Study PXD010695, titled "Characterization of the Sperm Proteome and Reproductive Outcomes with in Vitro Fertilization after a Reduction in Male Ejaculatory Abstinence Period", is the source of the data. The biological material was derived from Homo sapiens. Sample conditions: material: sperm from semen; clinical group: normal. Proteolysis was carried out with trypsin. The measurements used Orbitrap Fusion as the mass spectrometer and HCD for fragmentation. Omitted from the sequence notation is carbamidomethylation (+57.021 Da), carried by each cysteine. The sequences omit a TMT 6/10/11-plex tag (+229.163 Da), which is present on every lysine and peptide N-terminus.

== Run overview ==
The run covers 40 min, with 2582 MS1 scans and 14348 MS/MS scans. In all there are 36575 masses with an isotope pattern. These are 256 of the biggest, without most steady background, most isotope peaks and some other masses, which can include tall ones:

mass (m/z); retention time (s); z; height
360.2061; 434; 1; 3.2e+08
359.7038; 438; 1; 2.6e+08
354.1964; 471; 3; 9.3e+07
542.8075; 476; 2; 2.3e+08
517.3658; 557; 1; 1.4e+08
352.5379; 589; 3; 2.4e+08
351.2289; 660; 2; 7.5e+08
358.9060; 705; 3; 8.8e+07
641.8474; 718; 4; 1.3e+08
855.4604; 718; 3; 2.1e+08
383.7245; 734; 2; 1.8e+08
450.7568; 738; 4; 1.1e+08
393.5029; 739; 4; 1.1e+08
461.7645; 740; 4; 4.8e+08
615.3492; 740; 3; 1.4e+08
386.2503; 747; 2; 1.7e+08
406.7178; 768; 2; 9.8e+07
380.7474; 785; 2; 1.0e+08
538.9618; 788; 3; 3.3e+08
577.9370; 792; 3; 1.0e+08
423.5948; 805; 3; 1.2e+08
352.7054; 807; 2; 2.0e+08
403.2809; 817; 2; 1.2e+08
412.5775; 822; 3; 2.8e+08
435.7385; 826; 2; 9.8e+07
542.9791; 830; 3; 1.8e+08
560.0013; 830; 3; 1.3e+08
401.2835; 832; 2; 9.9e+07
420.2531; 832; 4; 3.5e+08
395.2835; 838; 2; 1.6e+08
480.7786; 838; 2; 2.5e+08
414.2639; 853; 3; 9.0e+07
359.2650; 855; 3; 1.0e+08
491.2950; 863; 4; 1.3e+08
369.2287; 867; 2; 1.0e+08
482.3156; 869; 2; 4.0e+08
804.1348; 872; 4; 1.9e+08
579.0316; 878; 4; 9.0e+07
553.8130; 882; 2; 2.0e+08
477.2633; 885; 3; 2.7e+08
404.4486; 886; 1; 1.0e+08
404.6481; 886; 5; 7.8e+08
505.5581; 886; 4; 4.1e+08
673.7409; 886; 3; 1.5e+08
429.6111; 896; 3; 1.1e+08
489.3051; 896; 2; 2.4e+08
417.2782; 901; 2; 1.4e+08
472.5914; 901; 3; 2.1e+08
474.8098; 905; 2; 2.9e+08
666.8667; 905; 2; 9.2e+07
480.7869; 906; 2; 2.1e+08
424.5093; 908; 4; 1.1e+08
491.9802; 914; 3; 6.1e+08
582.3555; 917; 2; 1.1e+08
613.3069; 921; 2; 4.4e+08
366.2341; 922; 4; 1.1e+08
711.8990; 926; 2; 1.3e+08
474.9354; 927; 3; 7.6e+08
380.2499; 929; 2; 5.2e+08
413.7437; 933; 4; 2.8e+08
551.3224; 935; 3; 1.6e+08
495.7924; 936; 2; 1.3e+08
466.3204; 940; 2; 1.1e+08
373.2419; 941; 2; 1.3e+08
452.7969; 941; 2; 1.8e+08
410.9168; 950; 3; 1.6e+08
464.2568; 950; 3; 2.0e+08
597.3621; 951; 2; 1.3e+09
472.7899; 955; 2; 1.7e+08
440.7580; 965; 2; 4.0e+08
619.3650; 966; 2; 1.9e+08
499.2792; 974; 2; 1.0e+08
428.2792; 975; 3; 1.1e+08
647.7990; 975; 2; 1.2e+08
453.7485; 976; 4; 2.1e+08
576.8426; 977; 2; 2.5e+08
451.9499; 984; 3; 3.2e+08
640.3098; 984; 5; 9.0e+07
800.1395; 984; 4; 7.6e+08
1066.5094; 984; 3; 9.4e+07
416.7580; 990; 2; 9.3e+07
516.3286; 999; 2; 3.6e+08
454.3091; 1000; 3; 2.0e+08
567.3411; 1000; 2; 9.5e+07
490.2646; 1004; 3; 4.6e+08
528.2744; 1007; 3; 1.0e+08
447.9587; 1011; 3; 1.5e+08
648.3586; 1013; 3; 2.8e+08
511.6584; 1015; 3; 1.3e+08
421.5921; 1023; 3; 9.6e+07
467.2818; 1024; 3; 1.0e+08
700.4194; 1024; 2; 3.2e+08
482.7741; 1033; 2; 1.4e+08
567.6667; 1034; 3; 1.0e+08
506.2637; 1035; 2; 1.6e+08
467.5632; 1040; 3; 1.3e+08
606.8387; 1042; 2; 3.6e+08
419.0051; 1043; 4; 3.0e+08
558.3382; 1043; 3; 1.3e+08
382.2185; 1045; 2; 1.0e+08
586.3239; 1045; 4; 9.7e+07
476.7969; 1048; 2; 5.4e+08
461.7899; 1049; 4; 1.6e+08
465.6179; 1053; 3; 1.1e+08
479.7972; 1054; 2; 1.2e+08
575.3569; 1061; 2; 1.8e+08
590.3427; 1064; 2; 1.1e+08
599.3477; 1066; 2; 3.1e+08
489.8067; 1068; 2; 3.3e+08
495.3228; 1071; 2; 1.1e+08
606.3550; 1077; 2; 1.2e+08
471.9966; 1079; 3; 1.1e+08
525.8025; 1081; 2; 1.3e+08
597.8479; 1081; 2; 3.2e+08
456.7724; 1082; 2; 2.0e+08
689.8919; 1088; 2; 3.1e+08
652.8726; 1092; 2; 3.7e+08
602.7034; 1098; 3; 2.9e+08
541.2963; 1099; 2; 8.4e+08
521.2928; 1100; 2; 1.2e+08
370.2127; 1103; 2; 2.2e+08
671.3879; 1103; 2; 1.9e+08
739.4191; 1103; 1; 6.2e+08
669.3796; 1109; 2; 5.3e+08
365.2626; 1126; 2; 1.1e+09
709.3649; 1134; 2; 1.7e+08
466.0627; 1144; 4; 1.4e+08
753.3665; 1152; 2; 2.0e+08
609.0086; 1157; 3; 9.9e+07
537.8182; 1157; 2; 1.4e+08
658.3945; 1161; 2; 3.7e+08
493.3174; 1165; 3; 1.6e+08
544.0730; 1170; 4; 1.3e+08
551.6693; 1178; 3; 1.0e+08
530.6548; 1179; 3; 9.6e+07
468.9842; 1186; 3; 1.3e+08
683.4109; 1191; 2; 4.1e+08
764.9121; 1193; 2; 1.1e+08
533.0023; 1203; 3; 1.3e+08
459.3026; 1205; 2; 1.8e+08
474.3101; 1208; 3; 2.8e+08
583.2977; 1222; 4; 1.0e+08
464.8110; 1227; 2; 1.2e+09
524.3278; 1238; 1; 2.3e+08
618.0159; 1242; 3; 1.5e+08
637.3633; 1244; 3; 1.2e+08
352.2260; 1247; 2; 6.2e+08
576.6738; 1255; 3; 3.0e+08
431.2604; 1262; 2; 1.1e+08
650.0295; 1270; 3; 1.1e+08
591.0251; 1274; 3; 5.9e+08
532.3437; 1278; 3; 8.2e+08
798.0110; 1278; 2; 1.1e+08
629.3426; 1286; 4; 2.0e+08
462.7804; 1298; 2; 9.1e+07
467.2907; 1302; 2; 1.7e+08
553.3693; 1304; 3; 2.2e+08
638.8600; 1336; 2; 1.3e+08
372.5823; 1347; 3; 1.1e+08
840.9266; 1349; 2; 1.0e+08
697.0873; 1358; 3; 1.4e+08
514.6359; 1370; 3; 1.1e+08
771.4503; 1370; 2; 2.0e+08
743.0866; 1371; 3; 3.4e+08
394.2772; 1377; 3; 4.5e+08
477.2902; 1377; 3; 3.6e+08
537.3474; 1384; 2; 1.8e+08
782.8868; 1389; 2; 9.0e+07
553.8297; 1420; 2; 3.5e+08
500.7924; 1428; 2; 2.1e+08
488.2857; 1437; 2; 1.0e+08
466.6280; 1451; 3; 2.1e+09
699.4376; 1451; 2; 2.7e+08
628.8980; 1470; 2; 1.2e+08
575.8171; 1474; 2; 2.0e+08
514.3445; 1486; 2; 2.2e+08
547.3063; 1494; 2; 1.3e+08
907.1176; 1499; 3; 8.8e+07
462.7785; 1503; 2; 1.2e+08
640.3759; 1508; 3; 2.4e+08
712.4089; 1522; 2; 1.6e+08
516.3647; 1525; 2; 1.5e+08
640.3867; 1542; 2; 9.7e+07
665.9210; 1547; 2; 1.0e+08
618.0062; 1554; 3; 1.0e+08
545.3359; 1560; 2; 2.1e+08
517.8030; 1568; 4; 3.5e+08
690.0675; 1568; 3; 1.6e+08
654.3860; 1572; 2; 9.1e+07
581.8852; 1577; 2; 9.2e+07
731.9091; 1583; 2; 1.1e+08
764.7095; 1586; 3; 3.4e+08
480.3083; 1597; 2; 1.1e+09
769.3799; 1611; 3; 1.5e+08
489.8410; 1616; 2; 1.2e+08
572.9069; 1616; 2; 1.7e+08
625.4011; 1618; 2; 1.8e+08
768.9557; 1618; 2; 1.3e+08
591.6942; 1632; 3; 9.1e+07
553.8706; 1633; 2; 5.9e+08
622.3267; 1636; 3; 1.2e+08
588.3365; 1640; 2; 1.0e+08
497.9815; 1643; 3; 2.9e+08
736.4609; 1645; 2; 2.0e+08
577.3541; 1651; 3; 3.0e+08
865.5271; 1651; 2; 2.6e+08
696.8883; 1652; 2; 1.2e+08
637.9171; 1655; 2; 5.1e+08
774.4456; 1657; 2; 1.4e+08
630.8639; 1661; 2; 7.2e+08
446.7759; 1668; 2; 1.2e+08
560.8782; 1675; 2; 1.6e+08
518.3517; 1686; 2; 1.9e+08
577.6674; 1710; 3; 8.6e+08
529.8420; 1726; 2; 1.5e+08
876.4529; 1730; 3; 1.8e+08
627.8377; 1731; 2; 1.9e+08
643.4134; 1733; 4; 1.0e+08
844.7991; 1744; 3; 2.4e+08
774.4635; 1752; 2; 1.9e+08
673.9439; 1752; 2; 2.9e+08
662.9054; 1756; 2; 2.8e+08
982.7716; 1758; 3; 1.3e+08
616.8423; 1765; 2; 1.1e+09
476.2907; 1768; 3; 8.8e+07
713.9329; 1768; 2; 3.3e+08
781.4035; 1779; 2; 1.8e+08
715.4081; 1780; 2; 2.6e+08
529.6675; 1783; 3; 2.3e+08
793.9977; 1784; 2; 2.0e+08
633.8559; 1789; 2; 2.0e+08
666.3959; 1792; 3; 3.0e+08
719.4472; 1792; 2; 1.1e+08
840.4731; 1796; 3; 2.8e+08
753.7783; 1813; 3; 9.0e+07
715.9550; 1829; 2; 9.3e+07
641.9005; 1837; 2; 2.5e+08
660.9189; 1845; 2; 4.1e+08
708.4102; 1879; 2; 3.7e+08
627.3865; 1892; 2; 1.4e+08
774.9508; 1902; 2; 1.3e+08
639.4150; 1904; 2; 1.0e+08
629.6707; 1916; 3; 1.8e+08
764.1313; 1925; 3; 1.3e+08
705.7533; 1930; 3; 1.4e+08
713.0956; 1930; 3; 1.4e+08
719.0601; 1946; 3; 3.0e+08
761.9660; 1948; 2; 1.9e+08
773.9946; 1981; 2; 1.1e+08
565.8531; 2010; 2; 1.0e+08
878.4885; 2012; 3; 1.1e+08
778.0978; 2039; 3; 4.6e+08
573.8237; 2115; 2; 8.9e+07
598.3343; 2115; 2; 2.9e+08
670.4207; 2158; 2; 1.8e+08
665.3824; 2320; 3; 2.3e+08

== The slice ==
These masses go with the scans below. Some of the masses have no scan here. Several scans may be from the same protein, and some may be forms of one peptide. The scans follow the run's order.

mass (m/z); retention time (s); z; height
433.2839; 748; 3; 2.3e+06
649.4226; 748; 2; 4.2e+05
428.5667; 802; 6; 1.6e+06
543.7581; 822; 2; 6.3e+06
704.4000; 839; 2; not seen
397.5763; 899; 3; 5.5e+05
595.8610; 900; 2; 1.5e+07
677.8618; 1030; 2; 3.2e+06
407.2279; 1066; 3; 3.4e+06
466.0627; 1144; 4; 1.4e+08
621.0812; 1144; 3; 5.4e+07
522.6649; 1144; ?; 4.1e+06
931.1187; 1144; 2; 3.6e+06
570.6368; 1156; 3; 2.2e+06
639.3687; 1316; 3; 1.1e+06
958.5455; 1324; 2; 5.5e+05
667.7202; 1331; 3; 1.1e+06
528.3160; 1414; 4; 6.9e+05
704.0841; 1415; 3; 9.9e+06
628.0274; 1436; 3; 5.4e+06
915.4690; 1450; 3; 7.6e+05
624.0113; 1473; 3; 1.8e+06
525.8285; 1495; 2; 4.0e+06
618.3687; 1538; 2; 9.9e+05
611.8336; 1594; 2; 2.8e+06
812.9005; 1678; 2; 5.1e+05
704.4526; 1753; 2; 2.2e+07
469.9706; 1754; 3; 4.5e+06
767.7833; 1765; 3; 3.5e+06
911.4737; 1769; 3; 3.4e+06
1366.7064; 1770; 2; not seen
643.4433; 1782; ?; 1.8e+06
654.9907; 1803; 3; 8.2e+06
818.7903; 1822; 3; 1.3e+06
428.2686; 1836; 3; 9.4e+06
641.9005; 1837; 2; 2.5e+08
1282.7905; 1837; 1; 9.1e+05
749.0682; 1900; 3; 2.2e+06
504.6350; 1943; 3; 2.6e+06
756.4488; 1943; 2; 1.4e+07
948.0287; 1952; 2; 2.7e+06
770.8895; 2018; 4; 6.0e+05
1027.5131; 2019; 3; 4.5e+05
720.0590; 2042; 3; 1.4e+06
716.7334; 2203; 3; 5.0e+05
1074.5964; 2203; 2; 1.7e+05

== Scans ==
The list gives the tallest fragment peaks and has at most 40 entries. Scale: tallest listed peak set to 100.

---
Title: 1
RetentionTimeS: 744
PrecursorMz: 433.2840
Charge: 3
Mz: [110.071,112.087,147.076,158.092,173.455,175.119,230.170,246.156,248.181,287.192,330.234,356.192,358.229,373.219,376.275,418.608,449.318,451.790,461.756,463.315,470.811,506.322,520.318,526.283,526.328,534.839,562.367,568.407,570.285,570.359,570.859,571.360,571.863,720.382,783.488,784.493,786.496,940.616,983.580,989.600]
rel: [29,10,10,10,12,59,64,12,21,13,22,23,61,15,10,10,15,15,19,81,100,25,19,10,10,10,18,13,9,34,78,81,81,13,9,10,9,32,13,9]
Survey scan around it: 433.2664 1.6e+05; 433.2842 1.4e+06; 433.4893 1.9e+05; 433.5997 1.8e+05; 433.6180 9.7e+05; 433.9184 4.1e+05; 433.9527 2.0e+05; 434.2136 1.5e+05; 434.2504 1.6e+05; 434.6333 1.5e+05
Call: QPLKPTR (confidence 85%)
From: Cylicin-2 (CYLC2, Q14093)
Ions assigned: 470.811: y6²⁺, 463.315: b4²⁺, 230.170: tag ion, 358.229: b1, 175.119: y1, 940.616: y6, 356.192: y3-NH3, 330.234: a1, 562.367: b6²⁺, 373.219: y3, 158.092: y1-NH3, 112.087: immonium R-NH3

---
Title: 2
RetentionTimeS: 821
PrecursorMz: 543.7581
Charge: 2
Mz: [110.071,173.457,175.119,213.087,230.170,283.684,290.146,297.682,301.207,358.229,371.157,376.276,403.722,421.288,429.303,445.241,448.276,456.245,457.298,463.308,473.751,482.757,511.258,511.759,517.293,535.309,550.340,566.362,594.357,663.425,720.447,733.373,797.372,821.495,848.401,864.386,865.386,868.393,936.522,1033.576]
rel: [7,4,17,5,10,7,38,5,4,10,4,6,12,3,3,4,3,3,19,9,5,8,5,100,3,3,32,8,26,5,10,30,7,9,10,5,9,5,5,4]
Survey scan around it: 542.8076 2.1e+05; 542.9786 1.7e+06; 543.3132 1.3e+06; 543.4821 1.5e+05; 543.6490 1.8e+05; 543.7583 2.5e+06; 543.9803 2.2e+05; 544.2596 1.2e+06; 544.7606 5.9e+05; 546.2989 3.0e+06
Call: AFSM(+15.99)DDR (confidence 99%)
From: Toll-interacting protein (TOLLIP, Q9H0E2)
Ions assigned: 511.759: parent-CH4SO²⁺, 290.146: y2, 733.373: b5-CH4SO, 175.119: y1, 848.401: b6-CH4SO, 230.170: tag ion, 797.372: b5, 301.207: b1, 517.293: b3-H2O, 448.276: b2, 535.309: b3
Likely co-fragmented peptide: QVHPDTGISSK (3+), giving 376.276: y1, 457.298: b2, 463.308: y2, 550.340: y3, 594.357: b3, 663.425: y4, 720.447: y5, 821.495: y6, 936.522: y7, 1033.576: y8

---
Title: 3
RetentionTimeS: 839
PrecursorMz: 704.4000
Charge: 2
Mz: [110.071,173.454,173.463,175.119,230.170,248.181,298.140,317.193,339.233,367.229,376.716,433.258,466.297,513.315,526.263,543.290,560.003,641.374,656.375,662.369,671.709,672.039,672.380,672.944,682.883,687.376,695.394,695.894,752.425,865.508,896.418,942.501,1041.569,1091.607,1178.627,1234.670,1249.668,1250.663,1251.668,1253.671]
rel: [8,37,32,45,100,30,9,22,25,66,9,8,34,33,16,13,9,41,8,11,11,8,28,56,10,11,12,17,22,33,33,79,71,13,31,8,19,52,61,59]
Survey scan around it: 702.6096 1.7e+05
Call: HVGTQLPEAAR (confidence 99%)
From: Tektin-like protein 1 (TEKTL1, Q8IYK2)
Ions assigned: 230.170: tag ion, 942.501: y9, 1041.569: y10, 367.229: b1, 175.119: y1, 466.297: b2, 865.508: b6, 339.233: a1, 317.193: y3, 752.425: b5, 695.894: parent-H2O²⁺+i, 526.263: y5-NH3, 543.290: y5, 1091.607: b8, 695.394: parent-H2O²⁺, 298.140: internal PEA, 376.716: b5²⁺, 656.375: y6, 110.071: immonium H, 433.258: b6²⁺

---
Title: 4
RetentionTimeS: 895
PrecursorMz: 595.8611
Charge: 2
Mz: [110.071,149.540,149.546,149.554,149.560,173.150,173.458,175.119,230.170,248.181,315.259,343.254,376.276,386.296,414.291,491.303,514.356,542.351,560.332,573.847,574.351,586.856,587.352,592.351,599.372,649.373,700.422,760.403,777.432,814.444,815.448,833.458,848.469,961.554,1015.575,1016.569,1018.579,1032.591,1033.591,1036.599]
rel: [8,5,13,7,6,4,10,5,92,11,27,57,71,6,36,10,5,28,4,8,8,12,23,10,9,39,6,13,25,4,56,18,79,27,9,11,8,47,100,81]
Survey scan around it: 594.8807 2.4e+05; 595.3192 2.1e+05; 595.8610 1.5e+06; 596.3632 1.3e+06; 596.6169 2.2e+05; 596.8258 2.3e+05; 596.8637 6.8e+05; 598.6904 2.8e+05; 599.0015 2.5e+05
Call: LAQGTDK (confidence 99%)
From: Tektin-like protein 1 (TEKTL1, Q8IYK2)
Ions assigned: 230.170: tag ion, 848.469: y6, 376.276: y1, 343.254: b1, 815.448: b6, 649.373: y4, 414.291: b2, 542.351: b3, 315.259: a1, 777.432: y5, 587.352: parent-NH3²⁺, 760.403: y5-NH3, 586.856: parent-H2O²⁺, 592.351: y3, 491.303: y2, 599.372: b4, 386.296: a2, 700.422: b5, 514.356: a3

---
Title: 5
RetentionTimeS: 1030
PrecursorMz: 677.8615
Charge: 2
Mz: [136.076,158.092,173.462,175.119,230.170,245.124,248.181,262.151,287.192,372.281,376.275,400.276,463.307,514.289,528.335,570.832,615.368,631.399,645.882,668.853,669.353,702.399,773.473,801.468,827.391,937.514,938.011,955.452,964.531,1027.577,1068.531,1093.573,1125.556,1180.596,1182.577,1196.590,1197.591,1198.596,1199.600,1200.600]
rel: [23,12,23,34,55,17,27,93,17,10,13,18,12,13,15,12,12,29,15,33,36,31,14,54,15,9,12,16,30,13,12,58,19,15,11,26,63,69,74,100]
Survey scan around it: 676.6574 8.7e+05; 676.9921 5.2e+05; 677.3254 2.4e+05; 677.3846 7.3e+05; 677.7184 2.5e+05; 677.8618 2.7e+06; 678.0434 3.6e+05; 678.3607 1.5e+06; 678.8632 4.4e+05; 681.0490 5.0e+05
Call: GLQSSVYESR (confidence 99%)
From: Sperm microtubule associated protein 2 (SPMAP2, Q9P2T0)
Ions assigned: 262.151: y2, 1093.573: b8, 230.170: tag ion, 801.468: b6, 669.353: parent-NH3²⁺, 175.119: y1, 668.853: parent-H2O²⁺, 702.399: b5, 964.531: b7, 136.076: immonium Y, 400.276: b2, 245.124: y2-NH3, 287.192: b1, 955.452: y8, 528.335: b3, 827.391: y7, 1180.596: b9, 773.473: a6, 158.092: y1-NH3, 1068.531: y9, 615.368: b4, 372.281: a2

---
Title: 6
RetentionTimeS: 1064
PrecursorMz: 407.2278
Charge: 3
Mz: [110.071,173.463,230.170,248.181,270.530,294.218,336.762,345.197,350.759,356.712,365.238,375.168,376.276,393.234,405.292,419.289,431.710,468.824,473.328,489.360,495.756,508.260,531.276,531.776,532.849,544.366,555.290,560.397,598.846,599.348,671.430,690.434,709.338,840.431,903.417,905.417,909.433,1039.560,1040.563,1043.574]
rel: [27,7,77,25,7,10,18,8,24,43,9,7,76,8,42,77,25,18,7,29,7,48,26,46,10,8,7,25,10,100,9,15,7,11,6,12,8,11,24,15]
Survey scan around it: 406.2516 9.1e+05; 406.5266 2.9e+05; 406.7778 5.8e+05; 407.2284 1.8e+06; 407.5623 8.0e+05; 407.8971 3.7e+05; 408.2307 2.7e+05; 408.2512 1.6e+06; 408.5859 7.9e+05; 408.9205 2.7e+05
Call: unidentified

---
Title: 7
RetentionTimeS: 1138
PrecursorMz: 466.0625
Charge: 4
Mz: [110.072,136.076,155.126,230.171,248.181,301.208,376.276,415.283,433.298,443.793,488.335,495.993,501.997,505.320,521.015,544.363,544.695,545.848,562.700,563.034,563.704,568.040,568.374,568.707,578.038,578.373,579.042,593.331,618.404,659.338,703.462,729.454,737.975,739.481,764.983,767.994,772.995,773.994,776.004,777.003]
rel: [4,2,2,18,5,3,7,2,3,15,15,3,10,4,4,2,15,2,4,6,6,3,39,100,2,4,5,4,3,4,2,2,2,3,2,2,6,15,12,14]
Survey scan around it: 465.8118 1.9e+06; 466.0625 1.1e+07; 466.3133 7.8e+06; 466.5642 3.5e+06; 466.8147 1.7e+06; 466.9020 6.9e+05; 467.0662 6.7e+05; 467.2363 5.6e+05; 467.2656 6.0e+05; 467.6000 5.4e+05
Call: ALKDKIEK (confidence 70%); or AIKDKIEK (confidence 30%)
From: Endoplasmin (HSP90B1, P14625) (or a close relative)
Ions assigned under the best match: 230.171: tag ion, 443.793: b4²⁺, 488.335: y4²⁺, 376.276: y1, 521.015: y7³⁺, 505.320: y2, 495.993: b7³⁺, 618.404: y3, 301.208: b1, 545.848: y5²⁺, 415.283: b5³⁺

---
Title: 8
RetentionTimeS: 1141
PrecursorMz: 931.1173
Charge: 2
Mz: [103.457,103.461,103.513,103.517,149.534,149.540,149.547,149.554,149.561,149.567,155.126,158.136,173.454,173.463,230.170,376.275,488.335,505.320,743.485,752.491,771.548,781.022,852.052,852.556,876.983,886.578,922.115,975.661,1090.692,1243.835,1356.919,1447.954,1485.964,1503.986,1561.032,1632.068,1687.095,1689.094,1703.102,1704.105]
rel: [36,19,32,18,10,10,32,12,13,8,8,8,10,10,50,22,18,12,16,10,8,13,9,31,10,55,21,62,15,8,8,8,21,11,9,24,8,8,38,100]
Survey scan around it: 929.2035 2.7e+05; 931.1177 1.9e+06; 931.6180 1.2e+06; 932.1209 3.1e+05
Call: ALKDKIEK (confidence 70%); or AIKDKIEK (confidence 30%)
From: Endoplasmin (HSP90B1, P14625) (or a close relative)
Ions assigned under the best match: 975.661: y4, 886.578: b4, 230.170: tag ion, 376.275: y1, 922.115: parent-H2O²⁺, 1485.964: b7, 488.335: y4²⁺, 743.485: b7²⁺, 1090.692: y5, 781.022: y7²⁺, 505.320: y2, 1561.032: y7, 1447.954: y6, 771.548: b3, 1356.919: b6, 1243.835: b5

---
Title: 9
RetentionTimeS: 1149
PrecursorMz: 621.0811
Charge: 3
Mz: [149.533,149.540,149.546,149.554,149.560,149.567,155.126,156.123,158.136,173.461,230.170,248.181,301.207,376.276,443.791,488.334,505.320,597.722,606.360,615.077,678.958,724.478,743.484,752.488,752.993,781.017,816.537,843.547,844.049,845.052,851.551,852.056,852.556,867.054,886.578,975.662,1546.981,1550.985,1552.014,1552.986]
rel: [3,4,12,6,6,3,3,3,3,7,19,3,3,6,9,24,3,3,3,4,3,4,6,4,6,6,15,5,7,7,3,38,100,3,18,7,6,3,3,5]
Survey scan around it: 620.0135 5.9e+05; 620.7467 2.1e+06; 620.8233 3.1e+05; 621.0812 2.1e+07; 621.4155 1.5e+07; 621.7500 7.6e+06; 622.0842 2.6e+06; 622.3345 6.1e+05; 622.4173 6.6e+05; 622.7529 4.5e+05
Call: ALKDKIEK (confidence 70%); or AIKDKIEK (confidence 30%)
From: Endoplasmin (HSP90B1, P14625) (or a close relative)
Ions assigned under the best match: 488.334: y4²⁺, 230.170: tag ion, 886.578: b4, 443.791: b4²⁺, 975.662: y4, 781.017: y7²⁺, 376.276: y1, 743.484: b7²⁺, 615.077: parent-H2O³⁺, 724.478: y6²⁺, 301.207: b1, 678.958: b6²⁺, 505.320: y2

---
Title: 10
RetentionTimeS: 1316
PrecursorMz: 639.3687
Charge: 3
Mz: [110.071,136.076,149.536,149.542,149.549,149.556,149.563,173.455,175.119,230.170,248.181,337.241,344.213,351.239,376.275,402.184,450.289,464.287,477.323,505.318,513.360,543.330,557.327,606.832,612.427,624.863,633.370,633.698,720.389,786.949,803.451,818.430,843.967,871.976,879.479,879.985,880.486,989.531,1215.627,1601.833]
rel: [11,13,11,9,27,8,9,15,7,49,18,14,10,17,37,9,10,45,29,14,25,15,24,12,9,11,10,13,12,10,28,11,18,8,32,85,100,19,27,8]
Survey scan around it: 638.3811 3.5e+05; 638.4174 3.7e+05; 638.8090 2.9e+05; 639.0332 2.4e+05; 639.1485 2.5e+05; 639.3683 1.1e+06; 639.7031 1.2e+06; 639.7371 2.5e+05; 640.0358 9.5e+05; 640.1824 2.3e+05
Call: NKPEWYYTK (confidence 99%)
From: Glutathione S-transferase omega-2 (GSTO2, Q9H4Y5)
Ions assigned: 230.170: tag ion, 464.287: b4²⁺, 376.275: y1, 477.323: y2, 803.451: y4, 1215.627: y7, 557.327: b5²⁺, 989.531: y5, 351.239: b2²⁺, 633.698: parent-NH3³⁺, 136.076: immonium Y, 720.389: b7²⁺, 344.213: b1, 633.370: parent-H2O³⁺, 786.949: y8²⁺

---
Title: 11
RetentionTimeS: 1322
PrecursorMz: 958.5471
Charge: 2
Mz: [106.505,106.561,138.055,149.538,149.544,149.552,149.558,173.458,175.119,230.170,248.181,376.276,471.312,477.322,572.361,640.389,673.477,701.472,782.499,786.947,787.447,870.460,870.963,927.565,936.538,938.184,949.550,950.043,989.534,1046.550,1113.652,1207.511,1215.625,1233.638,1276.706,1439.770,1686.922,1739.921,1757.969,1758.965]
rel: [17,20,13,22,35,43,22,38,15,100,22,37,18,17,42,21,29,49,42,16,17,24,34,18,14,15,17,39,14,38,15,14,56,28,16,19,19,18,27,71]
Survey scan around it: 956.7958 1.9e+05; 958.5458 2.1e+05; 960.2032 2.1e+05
The same neutral mass as scan 10, at another charge and at about the same time. Recurring here: that scan's y1, y2, y5, y7 and y8²⁺.
Call: NKPEWYYTK (confidence 99%)
From: Glutathione S-transferase omega-2 (GSTO2, Q9H4Y5)
Ions assigned: 230.170: tag ion, 1215.625: y7, 701.472: b2, 950.043: parent-NH3²⁺, 376.276: y1, 673.477: a2, 640.389: y3, 1439.770: b7, 927.565: b4, 949.550: parent-H2O²⁺, 787.447: y8²⁺+i, 477.322: y2, 1276.706: b6, 786.947: y8²⁺, 1113.652: b5, 989.534: y5

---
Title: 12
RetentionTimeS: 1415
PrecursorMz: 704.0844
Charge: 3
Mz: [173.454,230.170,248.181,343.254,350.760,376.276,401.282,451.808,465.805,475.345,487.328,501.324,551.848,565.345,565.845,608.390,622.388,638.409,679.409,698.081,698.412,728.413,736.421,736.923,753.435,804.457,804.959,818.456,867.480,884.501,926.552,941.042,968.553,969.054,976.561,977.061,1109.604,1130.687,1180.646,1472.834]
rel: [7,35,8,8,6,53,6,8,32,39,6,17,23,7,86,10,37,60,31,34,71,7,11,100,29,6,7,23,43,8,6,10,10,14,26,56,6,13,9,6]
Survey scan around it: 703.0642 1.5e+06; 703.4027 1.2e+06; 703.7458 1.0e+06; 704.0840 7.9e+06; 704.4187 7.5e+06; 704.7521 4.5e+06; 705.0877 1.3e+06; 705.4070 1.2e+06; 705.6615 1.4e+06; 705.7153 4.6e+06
Call: LKTEAELNDYVK (confidence 99%)
From: Serine protease 58 (PRSS58, Q8IYP2)
Ions assigned: 736.923: b9²⁺, 565.845: b6²⁺, 698.412: parent-NH3³⁺, 638.409: y3, 376.276: y1, 867.480: y5, 475.345: y2, 622.388: b7²⁺, 230.170: tag ion, 698.081: parent-H2O³⁺, 465.805: b4²⁺, 679.409: b8²⁺, 753.435: y4, 818.456: b10²⁺, 501.324: b5²⁺, 1130.687: b6, 1180.646: y8, 343.254: b1, 884.501: y11²⁺, 728.413: b9-NH3²⁺, 1109.604: y7, 350.760: b2²⁺, 1472.834: b9, 401.282: b3²⁺

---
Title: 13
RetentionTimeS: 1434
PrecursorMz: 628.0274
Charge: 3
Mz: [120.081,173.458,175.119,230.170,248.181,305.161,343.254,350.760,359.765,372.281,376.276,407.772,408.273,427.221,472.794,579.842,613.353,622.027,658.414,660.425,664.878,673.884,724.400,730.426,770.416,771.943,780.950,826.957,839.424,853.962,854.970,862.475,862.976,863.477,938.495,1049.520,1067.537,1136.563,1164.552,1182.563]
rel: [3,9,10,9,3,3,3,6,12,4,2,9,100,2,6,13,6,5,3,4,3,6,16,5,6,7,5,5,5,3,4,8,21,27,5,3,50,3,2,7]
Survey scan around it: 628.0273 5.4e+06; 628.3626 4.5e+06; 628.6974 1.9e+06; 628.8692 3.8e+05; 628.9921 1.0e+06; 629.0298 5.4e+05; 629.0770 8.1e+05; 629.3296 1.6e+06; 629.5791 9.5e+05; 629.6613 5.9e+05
Call: unassigned

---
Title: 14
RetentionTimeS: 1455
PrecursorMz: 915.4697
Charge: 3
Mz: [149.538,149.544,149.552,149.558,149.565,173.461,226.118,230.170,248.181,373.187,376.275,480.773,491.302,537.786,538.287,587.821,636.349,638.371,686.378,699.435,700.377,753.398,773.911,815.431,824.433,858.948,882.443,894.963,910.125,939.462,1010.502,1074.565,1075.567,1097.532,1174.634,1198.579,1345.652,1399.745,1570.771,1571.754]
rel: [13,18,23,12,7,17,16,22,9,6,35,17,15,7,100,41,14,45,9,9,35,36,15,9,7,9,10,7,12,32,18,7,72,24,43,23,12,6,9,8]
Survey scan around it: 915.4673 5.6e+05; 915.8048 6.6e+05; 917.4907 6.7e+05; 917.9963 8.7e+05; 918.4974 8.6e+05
Call: EKEDDVPQFTSAGEN(+0.98)FDK (confidence 98%)
From: Cytosol aminopeptidase (LAP3, P28838)
Ions assigned: 538.287: b5²⁺, 1075.567: b5, 638.371: y3, 1174.634: b6, 587.821: b6²⁺, 753.398: y4, 700.377: b8²⁺, 376.275: y1, 939.462: y6, 1097.532: y8, 1198.579: y9, 230.170: tag ion, 1010.502: y7, 480.773: b4²⁺, 226.118: internal PQ, 773.911: b9²⁺, 491.302: y2, 636.349: b7²⁺, 1345.652: y10, 882.443: y5, 1570.771: y12, 815.431: b10-H2O²⁺, 858.948: b11-H2O²⁺, 824.433: b10²⁺, 894.963: b12-NH3²⁺, 1399.745: b8, 373.187: internal PQF

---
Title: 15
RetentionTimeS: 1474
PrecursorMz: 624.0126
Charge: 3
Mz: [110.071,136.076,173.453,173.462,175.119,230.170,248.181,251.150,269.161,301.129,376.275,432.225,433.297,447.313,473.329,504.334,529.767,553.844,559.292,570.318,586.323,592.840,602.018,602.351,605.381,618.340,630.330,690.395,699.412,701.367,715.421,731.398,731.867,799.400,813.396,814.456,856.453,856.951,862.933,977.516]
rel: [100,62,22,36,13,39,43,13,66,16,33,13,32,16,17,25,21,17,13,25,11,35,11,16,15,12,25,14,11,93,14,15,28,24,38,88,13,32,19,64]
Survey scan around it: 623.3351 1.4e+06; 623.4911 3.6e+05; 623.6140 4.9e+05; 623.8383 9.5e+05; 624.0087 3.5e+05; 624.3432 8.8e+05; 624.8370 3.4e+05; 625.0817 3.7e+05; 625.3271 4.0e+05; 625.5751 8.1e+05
Call: unassigned

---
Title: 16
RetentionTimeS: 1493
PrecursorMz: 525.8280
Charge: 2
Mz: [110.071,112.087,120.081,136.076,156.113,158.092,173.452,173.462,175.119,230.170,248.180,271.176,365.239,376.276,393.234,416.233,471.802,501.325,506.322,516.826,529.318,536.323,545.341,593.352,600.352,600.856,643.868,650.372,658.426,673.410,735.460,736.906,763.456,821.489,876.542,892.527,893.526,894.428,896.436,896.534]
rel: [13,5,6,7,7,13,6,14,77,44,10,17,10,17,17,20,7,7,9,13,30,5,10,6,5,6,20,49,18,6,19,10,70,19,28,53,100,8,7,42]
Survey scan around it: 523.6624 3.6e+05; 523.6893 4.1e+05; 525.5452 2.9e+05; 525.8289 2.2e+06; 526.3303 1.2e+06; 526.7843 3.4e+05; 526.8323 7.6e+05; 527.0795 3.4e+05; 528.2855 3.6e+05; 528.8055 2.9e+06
Call: YISGILR (confidence 50%); or YISGLLR (confidence 50%)
From: Phosphorylase b kinase regulatory subunit alpha, skeletal muscle isoform (PHKA1, P46020) (or a close relative)
Ions assigned under the best match: 175.119: y1, 763.456: b5, 650.372: b4, 230.170: tag ion, 876.542: b6, 735.460: a5, 658.426: y6, 271.176: y2-NH3, 393.234: b1, 158.092: y1-NH3, 516.826: parent-H2O²⁺, 545.341: y5, 365.239: a1, 506.322: b2, 136.076: immonium Y, 593.352: b3, 112.087: immonium R-NH3

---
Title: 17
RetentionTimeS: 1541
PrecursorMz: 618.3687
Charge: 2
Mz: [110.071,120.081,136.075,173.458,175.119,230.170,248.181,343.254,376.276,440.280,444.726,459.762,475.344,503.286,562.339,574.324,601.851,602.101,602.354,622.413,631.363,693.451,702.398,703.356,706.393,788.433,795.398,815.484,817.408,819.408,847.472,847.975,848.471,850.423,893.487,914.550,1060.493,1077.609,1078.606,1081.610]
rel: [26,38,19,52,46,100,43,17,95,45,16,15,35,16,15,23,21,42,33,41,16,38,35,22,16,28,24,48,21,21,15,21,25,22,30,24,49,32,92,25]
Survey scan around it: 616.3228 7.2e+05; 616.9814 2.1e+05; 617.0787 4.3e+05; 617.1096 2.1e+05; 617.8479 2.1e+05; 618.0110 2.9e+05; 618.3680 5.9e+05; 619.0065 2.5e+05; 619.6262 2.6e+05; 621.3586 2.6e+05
Call: LSSNALVFR (confidence 99%)
From: Ufm1-specific protease 2 (UFSP2, Q9NUQ7)
Ions assigned: 230.170: tag ion, 815.484: b6, 175.119: y1, 120.081: immonium F, 702.398: b5, 893.487: y8, 914.550: b7, 343.254: b1, 631.363: b4
Likely co-fragmented peptide: CLAENAGDVAFVK (3+), giving 376.276: y1, 475.344: y2, 503.286: b2, 574.324: b3, 622.413: y3, 693.451: y4, 817.408: b5, 1060.493: b8

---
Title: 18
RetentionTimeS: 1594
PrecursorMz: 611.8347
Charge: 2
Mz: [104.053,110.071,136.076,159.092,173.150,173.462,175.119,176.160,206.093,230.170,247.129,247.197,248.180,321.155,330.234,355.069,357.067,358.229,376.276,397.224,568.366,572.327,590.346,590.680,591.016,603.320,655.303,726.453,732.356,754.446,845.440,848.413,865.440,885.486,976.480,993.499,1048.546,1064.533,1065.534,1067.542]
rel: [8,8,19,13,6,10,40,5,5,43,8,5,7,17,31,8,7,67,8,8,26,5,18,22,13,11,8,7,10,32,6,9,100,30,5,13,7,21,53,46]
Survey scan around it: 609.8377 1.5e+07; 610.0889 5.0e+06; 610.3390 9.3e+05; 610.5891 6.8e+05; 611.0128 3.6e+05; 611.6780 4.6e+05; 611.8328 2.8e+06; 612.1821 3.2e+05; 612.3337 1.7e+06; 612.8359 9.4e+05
Call: QPLWMYR (confidence 98%)
From: Cylicin-2 (CYLC2, Q14093)
Ions assigned: 865.440: y6, 358.229: b1, 230.170: tag ion, 175.119: y1, 754.446: b4, 330.234: a1, 885.486: b5, 568.366: b3, 136.076: immonium Y, 321.155: y2-NH3, 159.092: immonium W, 603.320: parent-NH3²⁺, 848.413: y6-NH3, 397.224: internal PLW, 104.053: immonium M, 655.303: y4, 1048.546: b6, 726.453: a4

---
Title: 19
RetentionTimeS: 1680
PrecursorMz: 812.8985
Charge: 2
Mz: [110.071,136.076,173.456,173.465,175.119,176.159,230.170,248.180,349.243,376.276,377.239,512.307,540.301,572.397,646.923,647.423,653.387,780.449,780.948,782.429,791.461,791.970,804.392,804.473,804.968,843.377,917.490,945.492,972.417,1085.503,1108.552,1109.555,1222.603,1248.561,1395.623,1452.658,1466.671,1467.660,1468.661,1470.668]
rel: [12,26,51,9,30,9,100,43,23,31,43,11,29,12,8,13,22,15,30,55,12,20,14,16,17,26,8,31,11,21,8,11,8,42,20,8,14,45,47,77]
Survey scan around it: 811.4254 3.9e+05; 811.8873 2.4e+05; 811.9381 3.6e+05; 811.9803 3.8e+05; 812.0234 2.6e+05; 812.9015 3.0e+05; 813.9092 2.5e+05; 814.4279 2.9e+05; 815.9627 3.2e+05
Call: FYLEYYNNNR (confidence 99%)
From: Sperm microtubule associated protein 2 (SPMAP2, Q9P2T0)
Ions assigned: 230.170: tag ion, 782.429: b4, 377.239: b1, 1248.561: y9, 945.492: b5, 175.119: y1, 540.301: b2, 843.377: y6, 136.076: immonium Y, 349.243: a1, 653.387: b3, 1085.503: y8, 804.392: parent-NH3²⁺, 512.307: a2, 972.417: y7, 1109.555: b6+i, 1108.552: b6, 1222.603: b7

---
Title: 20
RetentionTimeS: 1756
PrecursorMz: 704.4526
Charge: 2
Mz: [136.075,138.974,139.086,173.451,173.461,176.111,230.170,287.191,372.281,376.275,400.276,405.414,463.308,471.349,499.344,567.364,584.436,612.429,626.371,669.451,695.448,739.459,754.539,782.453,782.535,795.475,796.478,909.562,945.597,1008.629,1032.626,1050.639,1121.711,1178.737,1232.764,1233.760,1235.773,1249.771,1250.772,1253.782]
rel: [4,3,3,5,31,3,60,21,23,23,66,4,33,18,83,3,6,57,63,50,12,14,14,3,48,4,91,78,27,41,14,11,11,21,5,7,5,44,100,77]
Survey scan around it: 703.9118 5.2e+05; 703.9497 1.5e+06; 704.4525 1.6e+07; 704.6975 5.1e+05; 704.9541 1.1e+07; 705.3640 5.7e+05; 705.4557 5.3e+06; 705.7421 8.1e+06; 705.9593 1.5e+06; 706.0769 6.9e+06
Call: GLVLGIYSK (confidence 99%)
From: Cytosol aminopeptidase (LAP3, P28838)
Ions assigned: 796.478: y5, 499.344: b3, 909.562: y6, 400.276: b2, 626.371: y3, 230.170: tag ion, 612.429: b4, 669.451: b5, 782.535: b6, 1008.629: y7, 463.308: y2, 945.597: b7, 372.281: a2, 376.275: y1, 287.191: b1, 471.349: a3, 739.459: y4, 1032.626: b8, 754.539: a6, 695.448: parent-H2O²⁺, 1121.711: y8, 584.436: a4, 136.075: immonium Y

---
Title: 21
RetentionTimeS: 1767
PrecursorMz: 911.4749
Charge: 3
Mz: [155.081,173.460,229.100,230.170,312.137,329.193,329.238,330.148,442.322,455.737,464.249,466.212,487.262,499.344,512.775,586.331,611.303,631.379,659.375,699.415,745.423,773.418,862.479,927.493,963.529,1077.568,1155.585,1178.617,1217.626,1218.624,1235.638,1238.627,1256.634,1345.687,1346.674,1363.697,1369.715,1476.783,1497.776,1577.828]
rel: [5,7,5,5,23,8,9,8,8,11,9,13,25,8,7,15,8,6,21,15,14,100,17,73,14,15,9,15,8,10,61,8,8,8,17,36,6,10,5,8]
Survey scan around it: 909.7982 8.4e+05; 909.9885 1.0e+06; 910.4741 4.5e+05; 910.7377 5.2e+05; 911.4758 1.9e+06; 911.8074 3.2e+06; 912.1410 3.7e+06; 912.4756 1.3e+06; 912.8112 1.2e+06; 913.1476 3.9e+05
Call: VLGCNPGPMTLQGTNTYLVGTGPR (confidence 99%)
From: Endoribonuclease LACTB2 (LACTB2, Q53H82)
Ions assigned: 773.418: b5, 927.493: b7, 1235.638: y12, 1363.697: y13, 487.262: y5, 312.137: internal PMT-H2O, 659.375: b4, 862.479: y8, 1346.674: y13-NH3, 699.415: y7, 1077.568: y10, 1178.617: y11, 586.331: y6, 745.423: a5, 963.529: y9, 1218.624: y12-H2O+i, 1476.783: y14, 329.238: b1, 1155.585: b9, 1238.627: b10-H2O, 1345.687: y13-H2O, 330.148: internal PMT, 442.322: b2, 499.344: b3, 1217.626: y12-H2O, 329.193: y3, 1577.828: y15, 1256.634: b10, 1369.715: b11, 631.379: a4, 229.100: internal PM, 230.170: tag ion, 1497.776: b12, 155.081: internal PG

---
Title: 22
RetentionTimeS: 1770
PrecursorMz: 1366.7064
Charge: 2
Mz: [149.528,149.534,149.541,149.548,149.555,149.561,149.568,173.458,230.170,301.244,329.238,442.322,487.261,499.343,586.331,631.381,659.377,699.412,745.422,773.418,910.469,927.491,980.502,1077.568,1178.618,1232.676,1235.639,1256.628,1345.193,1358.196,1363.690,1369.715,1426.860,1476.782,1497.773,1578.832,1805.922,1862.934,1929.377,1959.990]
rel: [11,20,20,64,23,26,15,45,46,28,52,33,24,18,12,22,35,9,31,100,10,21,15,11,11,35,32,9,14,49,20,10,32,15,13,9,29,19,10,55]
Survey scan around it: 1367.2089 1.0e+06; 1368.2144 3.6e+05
Same neutral mass as scan 21, at another charge and at about the same time. The peaks in common include that scan's y5, y6, y7, y10, y11, y12, y13 and y14.
Call: VLGCNPGPMTLQGTNTYLVGTGPR (confidence 99%)
From: Endoribonuclease LACTB2 (LACTB2, Q53H82)
Ions assigned: 773.418: b5, 1959.990: y19, 329.238: b1, 1358.196: parent-NH3²⁺, 230.170: tag ion, 659.377: b4, 442.322: b2, 1235.639: y12, 745.422: a5, 1805.922: y17, 301.244: a1, 487.261: y5, 631.381: a4, 927.491: b7, 1363.690: y13, 1862.934: y18, 499.343: b3, 1476.782: y14, 980.502: y19²⁺, 1497.773: b12, 586.331: y6, 1077.568: y10, 1178.618: y11, 1369.715: b11, 910.469: b7-NH3, 699.412: y7, 1256.628: b10

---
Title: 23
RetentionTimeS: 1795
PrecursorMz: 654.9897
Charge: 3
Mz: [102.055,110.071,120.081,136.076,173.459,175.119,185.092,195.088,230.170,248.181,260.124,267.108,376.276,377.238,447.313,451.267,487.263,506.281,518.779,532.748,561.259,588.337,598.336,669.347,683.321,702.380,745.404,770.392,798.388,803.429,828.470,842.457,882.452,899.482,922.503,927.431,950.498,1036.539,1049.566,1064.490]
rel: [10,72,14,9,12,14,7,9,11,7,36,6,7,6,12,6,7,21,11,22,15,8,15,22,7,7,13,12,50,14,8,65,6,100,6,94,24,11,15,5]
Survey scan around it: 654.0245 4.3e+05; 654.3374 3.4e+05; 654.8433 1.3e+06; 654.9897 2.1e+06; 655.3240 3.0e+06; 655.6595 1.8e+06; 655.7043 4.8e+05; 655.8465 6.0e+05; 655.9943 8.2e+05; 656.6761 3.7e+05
Call: FEYEEHGPFFLYR (confidence 99%)
From: Actin-like protein 7A (ACTL7A, Q9Y615)
Ions assigned: 899.482: y7, 927.431: b5, 110.071: immonium H, 842.457: y6, 798.388: b4, 669.347: b3, 532.748: b6²⁺, 506.281: b2, 598.336: y4, 561.259: b7²⁺, 175.119: y1, 120.081: immonium F, 745.404: y5, 770.392: a4, 1036.539: y8, 230.170: tag ion, 102.055: immonium E, 136.076: immonium Y, 195.088: internal HG, 683.321: b9²⁺, 377.238: b1, 882.452: y7-NH3, 451.267: y3, 267.108: internal EH, 1064.490: b6

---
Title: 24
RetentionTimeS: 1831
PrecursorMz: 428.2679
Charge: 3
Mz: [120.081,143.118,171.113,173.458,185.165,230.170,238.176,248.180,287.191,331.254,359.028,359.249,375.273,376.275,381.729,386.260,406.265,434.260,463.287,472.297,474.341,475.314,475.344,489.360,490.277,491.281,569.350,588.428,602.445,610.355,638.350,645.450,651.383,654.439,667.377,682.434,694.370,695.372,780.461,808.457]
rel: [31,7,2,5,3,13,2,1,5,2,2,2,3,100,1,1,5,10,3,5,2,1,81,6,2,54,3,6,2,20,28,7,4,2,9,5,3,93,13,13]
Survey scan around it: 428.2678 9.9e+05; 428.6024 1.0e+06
Call: GFGFGLVK (confidence 99%)
From: Non-selective voltage-gated ion channel VDAC2 (VDAC2, P45880)
Ions assigned: 376.275: y1, 695.372: b5, 475.344: y2, 491.281: b3, 120.081: immonium F, 638.350: b4, 610.355: a4, 230.170: tag ion, 780.461: a6, 808.457: b6, 434.260: b2, 667.377: a5, 645.450: y4, 143.118: internal GL-CO, 588.428: y3, 406.265: a2, 287.191: b1, 463.287: a3, 238.176: y2²⁺, 171.113: internal GL, 359.249: y1-NH3

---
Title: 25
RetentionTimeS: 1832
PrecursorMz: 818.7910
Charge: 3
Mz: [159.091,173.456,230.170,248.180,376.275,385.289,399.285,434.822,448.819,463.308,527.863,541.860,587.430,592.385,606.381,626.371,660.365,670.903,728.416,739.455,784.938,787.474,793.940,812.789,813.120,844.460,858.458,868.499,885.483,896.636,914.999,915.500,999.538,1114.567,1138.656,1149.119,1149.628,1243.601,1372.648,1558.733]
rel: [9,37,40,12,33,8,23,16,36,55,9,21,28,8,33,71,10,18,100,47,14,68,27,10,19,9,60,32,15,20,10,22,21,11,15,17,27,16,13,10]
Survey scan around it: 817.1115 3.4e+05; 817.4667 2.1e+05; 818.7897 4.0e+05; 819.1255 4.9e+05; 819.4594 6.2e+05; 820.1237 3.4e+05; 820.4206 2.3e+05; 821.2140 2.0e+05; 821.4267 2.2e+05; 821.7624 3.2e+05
Call: KPLVWEEDMELYSK (confidence 99%)
From: Ciliogenesis-associated TTC17-interacting protein (CATIP, Q7Z7H3)
Ions assigned: 728.416: b8²⁺, 626.371: y3, 858.458: b10²⁺, 463.308: y2, 739.455: y4, 230.170: tag ion, 448.819: b4²⁺, 376.275: y1, 606.381: b6²⁺, 868.499: y5, 587.430: b1, 793.940: b9²⁺, 399.285: b3²⁺, 915.500: b11²⁺+i, 541.860: b5²⁺, 999.538: y6, 896.636: b4, 813.120: parent-NH3³⁺, 670.903: b7²⁺, 1243.601: y8, 784.938: b9-H2O²⁺, 1372.648: y9, 1114.567: y7, 1558.733: y10, 914.999: b11²⁺, 812.789: parent-H2O³⁺, 159.091: immonium W

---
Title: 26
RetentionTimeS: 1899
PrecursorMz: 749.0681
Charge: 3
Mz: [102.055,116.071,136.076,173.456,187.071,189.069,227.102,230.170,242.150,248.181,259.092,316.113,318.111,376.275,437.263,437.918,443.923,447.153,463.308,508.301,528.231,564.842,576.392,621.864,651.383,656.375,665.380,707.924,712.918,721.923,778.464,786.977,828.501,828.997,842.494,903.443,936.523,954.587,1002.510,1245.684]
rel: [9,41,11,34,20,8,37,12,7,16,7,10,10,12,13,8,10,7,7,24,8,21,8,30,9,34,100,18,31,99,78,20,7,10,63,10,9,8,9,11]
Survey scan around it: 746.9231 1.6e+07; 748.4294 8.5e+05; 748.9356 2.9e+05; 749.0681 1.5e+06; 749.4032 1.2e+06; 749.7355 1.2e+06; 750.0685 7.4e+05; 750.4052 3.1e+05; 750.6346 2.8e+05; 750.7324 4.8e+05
Call: GNKDAAINSLLQMGEEP (confidence 99%)
From: Toll-interacting protein (TOLLIP, Q9H0E2)
Ions assigned: 665.380: b9²⁺, 721.923: b10²⁺, 778.464: b11²⁺, 842.494: b12²⁺, 116.071: y1, 227.102: y2-H2O, 656.375: b9-H2O²⁺, 712.918: b10-H2O²⁺, 621.864: b8²⁺, 508.301: b6²⁺, 564.842: b7²⁺, 187.071: internal DA, 437.263: b4²⁺, 230.170: tag ion, 318.111: internal MGE, 316.113: internal GEE, 936.523: b14²⁺, 102.055: immonium E, 189.069: internal MG, 242.150: internal LQ, 259.092: internal EE, 447.153: internal MGEE

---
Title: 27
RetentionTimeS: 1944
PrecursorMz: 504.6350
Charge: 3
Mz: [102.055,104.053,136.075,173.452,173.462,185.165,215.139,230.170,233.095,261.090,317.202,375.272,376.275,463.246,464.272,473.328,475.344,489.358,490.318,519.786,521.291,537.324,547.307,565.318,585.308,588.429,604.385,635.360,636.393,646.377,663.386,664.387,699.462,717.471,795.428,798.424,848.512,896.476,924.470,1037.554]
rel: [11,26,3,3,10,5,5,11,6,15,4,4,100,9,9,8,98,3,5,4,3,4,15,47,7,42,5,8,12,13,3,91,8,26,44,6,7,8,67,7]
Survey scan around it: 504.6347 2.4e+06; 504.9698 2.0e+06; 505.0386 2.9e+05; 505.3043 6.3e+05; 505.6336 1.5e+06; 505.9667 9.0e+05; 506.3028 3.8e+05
Call: SFTVMELVK (confidence 99%)
From: Endoribonuclease LACTB2 (LACTB2, Q53H82)
Ions assigned: 376.275: y1, 475.344: y2, 664.387: b4, 924.470: b6, 565.318: b3, 795.428: b5, 588.429: y3, 717.471: y4, 104.053: immonium M, 547.307: b3-H2O, 261.090: internal ME, 646.377: b4-H2O, 636.393: a4, 230.170: tag ion, 102.055: immonium E, 464.272: b2, 896.476: a6, 699.462: y4-H2O, 1037.554: b7, 848.512: y5, 233.095: internal ME-CO, 537.324: a3, 317.202: b1

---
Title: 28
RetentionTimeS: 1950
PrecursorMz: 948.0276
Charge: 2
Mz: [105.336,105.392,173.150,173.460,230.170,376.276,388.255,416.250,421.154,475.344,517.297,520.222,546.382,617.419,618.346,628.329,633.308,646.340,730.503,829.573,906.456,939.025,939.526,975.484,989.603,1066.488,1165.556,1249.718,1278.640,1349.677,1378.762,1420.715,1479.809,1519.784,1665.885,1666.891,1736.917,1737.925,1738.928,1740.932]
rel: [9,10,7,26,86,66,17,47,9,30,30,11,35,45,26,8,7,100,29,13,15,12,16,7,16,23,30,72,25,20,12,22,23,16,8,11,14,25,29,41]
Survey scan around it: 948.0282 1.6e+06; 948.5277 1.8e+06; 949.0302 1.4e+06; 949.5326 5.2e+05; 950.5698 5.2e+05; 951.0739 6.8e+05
Call: WTEPYCVIAAVK (confidence 99%)
From: Lymphocyte antigen 6K (LY6K, Q17RY6)
Ions assigned: 646.340: b3, 230.170: tag ion, 1249.718: y9, 376.276: y1, 416.250: b1, 617.419: y4, 546.382: y3, 475.344: y2, 1165.556: b7, 517.297: b2, 730.503: y5, 618.346: a3, 1278.640: b8, 1066.488: b6, 1479.809: y11, 1420.715: b10, 1349.677: b9, 388.255: a1, 939.526: parent-H2O²⁺+i, 989.603: y7, 1519.784: b11, 906.456: b5, 829.573: y6, 939.025: parent-H2O²⁺, 1378.762: y10, 520.222: internal PYCV, 421.154: internal PYC, 628.329: b3-H2O, 633.308: internal PYCVI

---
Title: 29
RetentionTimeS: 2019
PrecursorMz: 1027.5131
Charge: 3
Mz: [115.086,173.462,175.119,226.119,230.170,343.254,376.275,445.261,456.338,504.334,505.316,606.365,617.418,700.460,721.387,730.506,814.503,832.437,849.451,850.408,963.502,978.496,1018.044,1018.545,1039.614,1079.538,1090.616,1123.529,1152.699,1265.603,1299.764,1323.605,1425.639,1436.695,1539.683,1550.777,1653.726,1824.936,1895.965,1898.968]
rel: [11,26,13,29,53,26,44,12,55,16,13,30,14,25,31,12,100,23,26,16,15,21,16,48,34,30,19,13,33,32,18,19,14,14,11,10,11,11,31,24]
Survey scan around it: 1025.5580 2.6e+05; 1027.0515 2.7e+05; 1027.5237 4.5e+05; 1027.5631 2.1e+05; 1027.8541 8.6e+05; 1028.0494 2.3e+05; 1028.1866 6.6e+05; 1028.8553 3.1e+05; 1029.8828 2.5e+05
Call: LLPFNPQLFQNNCGETEQDTEK (confidence 90%)
From: Endonuclease domain-containing 1 protein (ENDOD1, O94919)
Ions assigned: 814.503: b5, 456.338: b2, 230.170: tag ion, 376.275: y1, 1039.614: b7, 1152.699: b8, 1265.603: y9, 721.387: y4, 1079.538: y7, 606.365: y3, 226.119: internal PQ, 849.451: y5, 343.254: b1, 700.460: b4, 978.496: y6, 1299.764: b9, 1425.639: y10, 505.316: y2, 1653.726: y12, 1539.683: y11

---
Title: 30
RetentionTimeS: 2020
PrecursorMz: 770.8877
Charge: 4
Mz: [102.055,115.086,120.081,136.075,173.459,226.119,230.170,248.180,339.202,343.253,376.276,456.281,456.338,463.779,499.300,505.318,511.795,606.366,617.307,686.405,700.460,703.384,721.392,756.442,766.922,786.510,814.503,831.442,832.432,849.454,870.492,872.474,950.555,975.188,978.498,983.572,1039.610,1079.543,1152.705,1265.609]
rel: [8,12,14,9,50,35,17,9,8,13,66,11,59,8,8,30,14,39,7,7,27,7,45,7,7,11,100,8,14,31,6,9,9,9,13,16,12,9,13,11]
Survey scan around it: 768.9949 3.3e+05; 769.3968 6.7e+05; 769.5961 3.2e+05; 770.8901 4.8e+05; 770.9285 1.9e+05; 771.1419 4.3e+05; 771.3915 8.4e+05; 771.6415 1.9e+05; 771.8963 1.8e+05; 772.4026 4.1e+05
Same neutral mass as scan 29, in a different charge state and at about the same time. Shared peaks include scan 29's y1, y2, y3, y4, y5, y6, y7 and y9.
Call: LLPFNPQLFQNNCGETEQDTEK (confidence 99%)
From: Endonuclease domain-containing 1 protein (ENDOD1, O94919)
Ions assigned: 814.503: b5, 376.276: y1, 456.338: b2, 721.392: y4, 606.366: y3, 226.119: internal PQ, 849.454: y5, 505.318: y2, 700.460: b4, 230.170: tag ion, 832.432: y5-NH3, 120.081: immonium F, 1152.705: b8, 343.253: b1, 978.498: y6, 1039.610: b7, 786.510: a5, 1265.609: y9, 1079.543: y7, 102.055: immonium E, 831.442: y5-H2O, 339.202: internal PQL, 703.384: y4-H2O

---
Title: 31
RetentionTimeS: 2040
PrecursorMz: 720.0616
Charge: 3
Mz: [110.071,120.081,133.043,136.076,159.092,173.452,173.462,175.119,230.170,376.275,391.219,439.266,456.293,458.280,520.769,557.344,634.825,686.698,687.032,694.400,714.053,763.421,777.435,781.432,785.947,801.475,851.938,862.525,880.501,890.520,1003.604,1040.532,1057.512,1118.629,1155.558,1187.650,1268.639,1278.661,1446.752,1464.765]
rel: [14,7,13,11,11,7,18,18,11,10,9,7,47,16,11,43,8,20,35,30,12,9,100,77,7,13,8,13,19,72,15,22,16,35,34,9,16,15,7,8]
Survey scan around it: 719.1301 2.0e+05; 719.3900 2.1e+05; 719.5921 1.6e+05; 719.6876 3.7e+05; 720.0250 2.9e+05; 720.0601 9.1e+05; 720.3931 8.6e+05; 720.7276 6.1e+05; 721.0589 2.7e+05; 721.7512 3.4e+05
Call: LDVYGILDCVSHTPALR (confidence 90%)
From: Glutathione S-transferase omega-2 (GSTO2, Q9H4Y5)
Ions assigned: 777.435: b5, 781.432: y7, 890.520: b6, 456.293: y4, 1118.629: b8, 1155.558: y10, 694.400: y6, 1040.532: y9, 880.501: y8, 175.119: y1, 458.280: b2, 1268.639: y11, 1278.661: b9, 1003.604: b7, 110.071: immonium H, 862.525: a6, 133.043: immonium C(cam), 714.053: parent-H2O³⁺, 520.769: y9²⁺, 136.076: immonium Y, 230.170: tag ion, 391.219: y7²⁺, 763.421: y7-H2O, 1464.765: b11, 851.938: b13²⁺, 634.825: y11²⁺, 1446.752: b11-H2O, 439.266: y4-NH3

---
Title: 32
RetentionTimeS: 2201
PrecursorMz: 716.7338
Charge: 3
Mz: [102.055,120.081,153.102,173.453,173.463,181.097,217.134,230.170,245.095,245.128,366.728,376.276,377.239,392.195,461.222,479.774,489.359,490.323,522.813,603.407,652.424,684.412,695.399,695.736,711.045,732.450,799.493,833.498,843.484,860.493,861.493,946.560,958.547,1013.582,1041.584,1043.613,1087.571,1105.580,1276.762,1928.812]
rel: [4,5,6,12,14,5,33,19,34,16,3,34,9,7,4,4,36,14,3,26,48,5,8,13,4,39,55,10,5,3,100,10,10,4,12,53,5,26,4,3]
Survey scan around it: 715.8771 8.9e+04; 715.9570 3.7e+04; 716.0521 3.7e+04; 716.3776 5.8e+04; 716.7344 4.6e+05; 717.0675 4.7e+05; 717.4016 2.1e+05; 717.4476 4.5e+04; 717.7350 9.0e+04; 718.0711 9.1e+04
Call: FLLEEPM(+15.99)PFFYLK (confidence 99%)
From: Lymphocyte antigen 6K (LY6K, Q17RY6)
Ions assigned: 861.493: b5, 799.493: y4, 1043.613: y6, 652.424: y3, 732.450: b4, 489.359: y2, 376.276: y1, 245.095: internal PM(+15.99), 217.134: internal PF-CO, 1105.580: b7, 603.407: b3, 230.170: tag ion, 245.128: internal PF, 490.323: b2, 695.736: parent-CH4SO³⁺+i, 1041.584: b7-CH4SO, 958.547: b6, 833.498: a5, 946.560: y5, 377.239: b1, 695.399: parent-CH4SO³⁺, 392.195: internal PFF, 120.081: immonium F, 1087.571: b7-H2O, 843.484: b5-H2O, 102.055: immonium E

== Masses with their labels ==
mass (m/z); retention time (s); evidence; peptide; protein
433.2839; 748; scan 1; QPLKPTR; CYLC2
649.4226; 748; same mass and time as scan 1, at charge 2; QPLKPTR; CYLC2
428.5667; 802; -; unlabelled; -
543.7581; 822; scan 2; AFSM(+15.99)DDR; TOLLIP
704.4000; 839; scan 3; HVGTQLPEAAR; TEKTL1
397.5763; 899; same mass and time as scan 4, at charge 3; LAQGTDK; TEKTL1
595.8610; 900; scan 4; LAQGTDK; TEKTL1
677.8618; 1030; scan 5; GLQSSVYESR; SPMAP2
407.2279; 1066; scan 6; unlabelled; -
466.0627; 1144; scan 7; ALKDKIEK (I or L uncertain); HSP90B1 (or a close relative)
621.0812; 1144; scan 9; ALKDKIEK (I or L uncertain); HSP90B1 (or a close relative)
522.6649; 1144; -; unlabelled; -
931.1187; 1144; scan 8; ALKDKIEK (I or L uncertain); HSP90B1 (or a close relative)
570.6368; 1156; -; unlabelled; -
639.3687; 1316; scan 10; NKPEWYYTK; GSTO2
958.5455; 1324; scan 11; NKPEWYYTK; GSTO2
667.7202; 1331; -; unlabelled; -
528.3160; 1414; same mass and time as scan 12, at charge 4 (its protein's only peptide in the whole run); LKTEAELNDYVK; PRSS58 (rests on one peptide)
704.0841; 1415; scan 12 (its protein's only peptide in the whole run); LKTEAELNDYVK; PRSS58 (rests on one peptide)
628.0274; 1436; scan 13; unlabelled; -
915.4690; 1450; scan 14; EKEDDVPQFTSAGEN(+0.98)FDK; LAP3
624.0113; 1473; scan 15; unlabelled; -
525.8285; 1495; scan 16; YISGILR (I or L uncertain); PHKA1 (or a close relative)
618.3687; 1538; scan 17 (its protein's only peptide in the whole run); LSSNALVFR; UFSP2 (rests on one peptide)
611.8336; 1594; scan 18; QPLWMYR; CYLC2
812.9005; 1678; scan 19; FYLEYYNNNR; SPMAP2
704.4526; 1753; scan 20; GLVLGIYSK; LAP3
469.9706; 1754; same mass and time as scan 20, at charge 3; GLVLGIYSK; LAP3
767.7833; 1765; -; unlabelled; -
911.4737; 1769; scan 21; VLGCNPGPMTLQGTNTYLVGTGPR; LACTB2
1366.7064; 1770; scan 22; VLGCNPGPMTLQGTNTYLVGTGPR; LACTB2
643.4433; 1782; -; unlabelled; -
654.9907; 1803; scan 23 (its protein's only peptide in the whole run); FEYEEHGPFFLYR; ACTL7A (rests on one peptide)
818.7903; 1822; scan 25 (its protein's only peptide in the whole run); KPLVWEEDMELYSK; CATIP (rests on one peptide)
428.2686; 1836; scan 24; GFGFGLVK; VDAC2
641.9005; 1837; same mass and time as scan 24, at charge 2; GFGFGLVK; VDAC2
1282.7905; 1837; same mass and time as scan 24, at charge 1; GFGFGLVK; VDAC2
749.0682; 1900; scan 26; GNKDAAINSLLQMGEEP; TOLLIP
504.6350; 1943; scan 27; SFTVMELVK; LACTB2
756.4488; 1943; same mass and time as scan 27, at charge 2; SFTVMELVK; LACTB2
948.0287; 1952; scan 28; WTEPYCVIAAVK; LY6K
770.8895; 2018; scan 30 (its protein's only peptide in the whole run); LLPFNPQLFQNNCGETEQDTEK; ENDOD1 (rests on one peptide)
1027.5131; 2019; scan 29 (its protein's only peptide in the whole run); LLPFNPQLFQNNCGETEQDTEK; ENDOD1 (rests on one peptide)
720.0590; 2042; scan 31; LDVYGILDCVSHTPALR; GSTO2
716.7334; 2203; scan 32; FLLEEPM(+15.99)PFFYLK; LY6K
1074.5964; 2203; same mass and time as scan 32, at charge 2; FLLEEPM(+15.99)PFFYLK; LY6K

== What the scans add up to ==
- Scans 1 and 18: 2 peptides of Cylicin-2 (CYLC2, Q14093). These scans cover residues 73-79 and 97-103 of its 348 residues.
- Scans 2 and 26: 2 peptides of Toll-interacting protein (TOLLIP, Q9H0E2). These scans cover residues 124-130 and 258-274 of its 274 residues.
- Scans 3 and 4: 2 peptides of Tektin-like protein 1 (TEKTL1, Q8IYK2). These scans cover residues 404-421 of its 499 residues.
- Scans 5 and 19: 2 peptides of Sperm microtubule associated protein 2 (SPMAP2, Q9P2T0). These scans cover residues 31-40 and 203-212 of its 379 residues.
- Scans 10, 11 and 31: 2 peptides of Glutathione S-transferase omega-2 (GSTO2, Q9H4Y5). These scans cover residues 58-66 and 185-201 of its 243 residues.
- Scans 14 and 20: 2 peptides of Cytosol aminopeptidase (LAP3, P28838). These scans cover residues 35-61 of its 519 residues.
- Scans 21, 22 and 27: 2 peptides of Endoribonuclease LACTB2 (LACTB2, Q53H82). These scans cover residues 18-41 and 235-243 of its 288 residues.
- Scans 28 and 32: 2 peptides of Lymphocyte antigen 6K (LY6K, Q17RY6). These scans cover residues 62-73 and 102-114 of its 165 residues.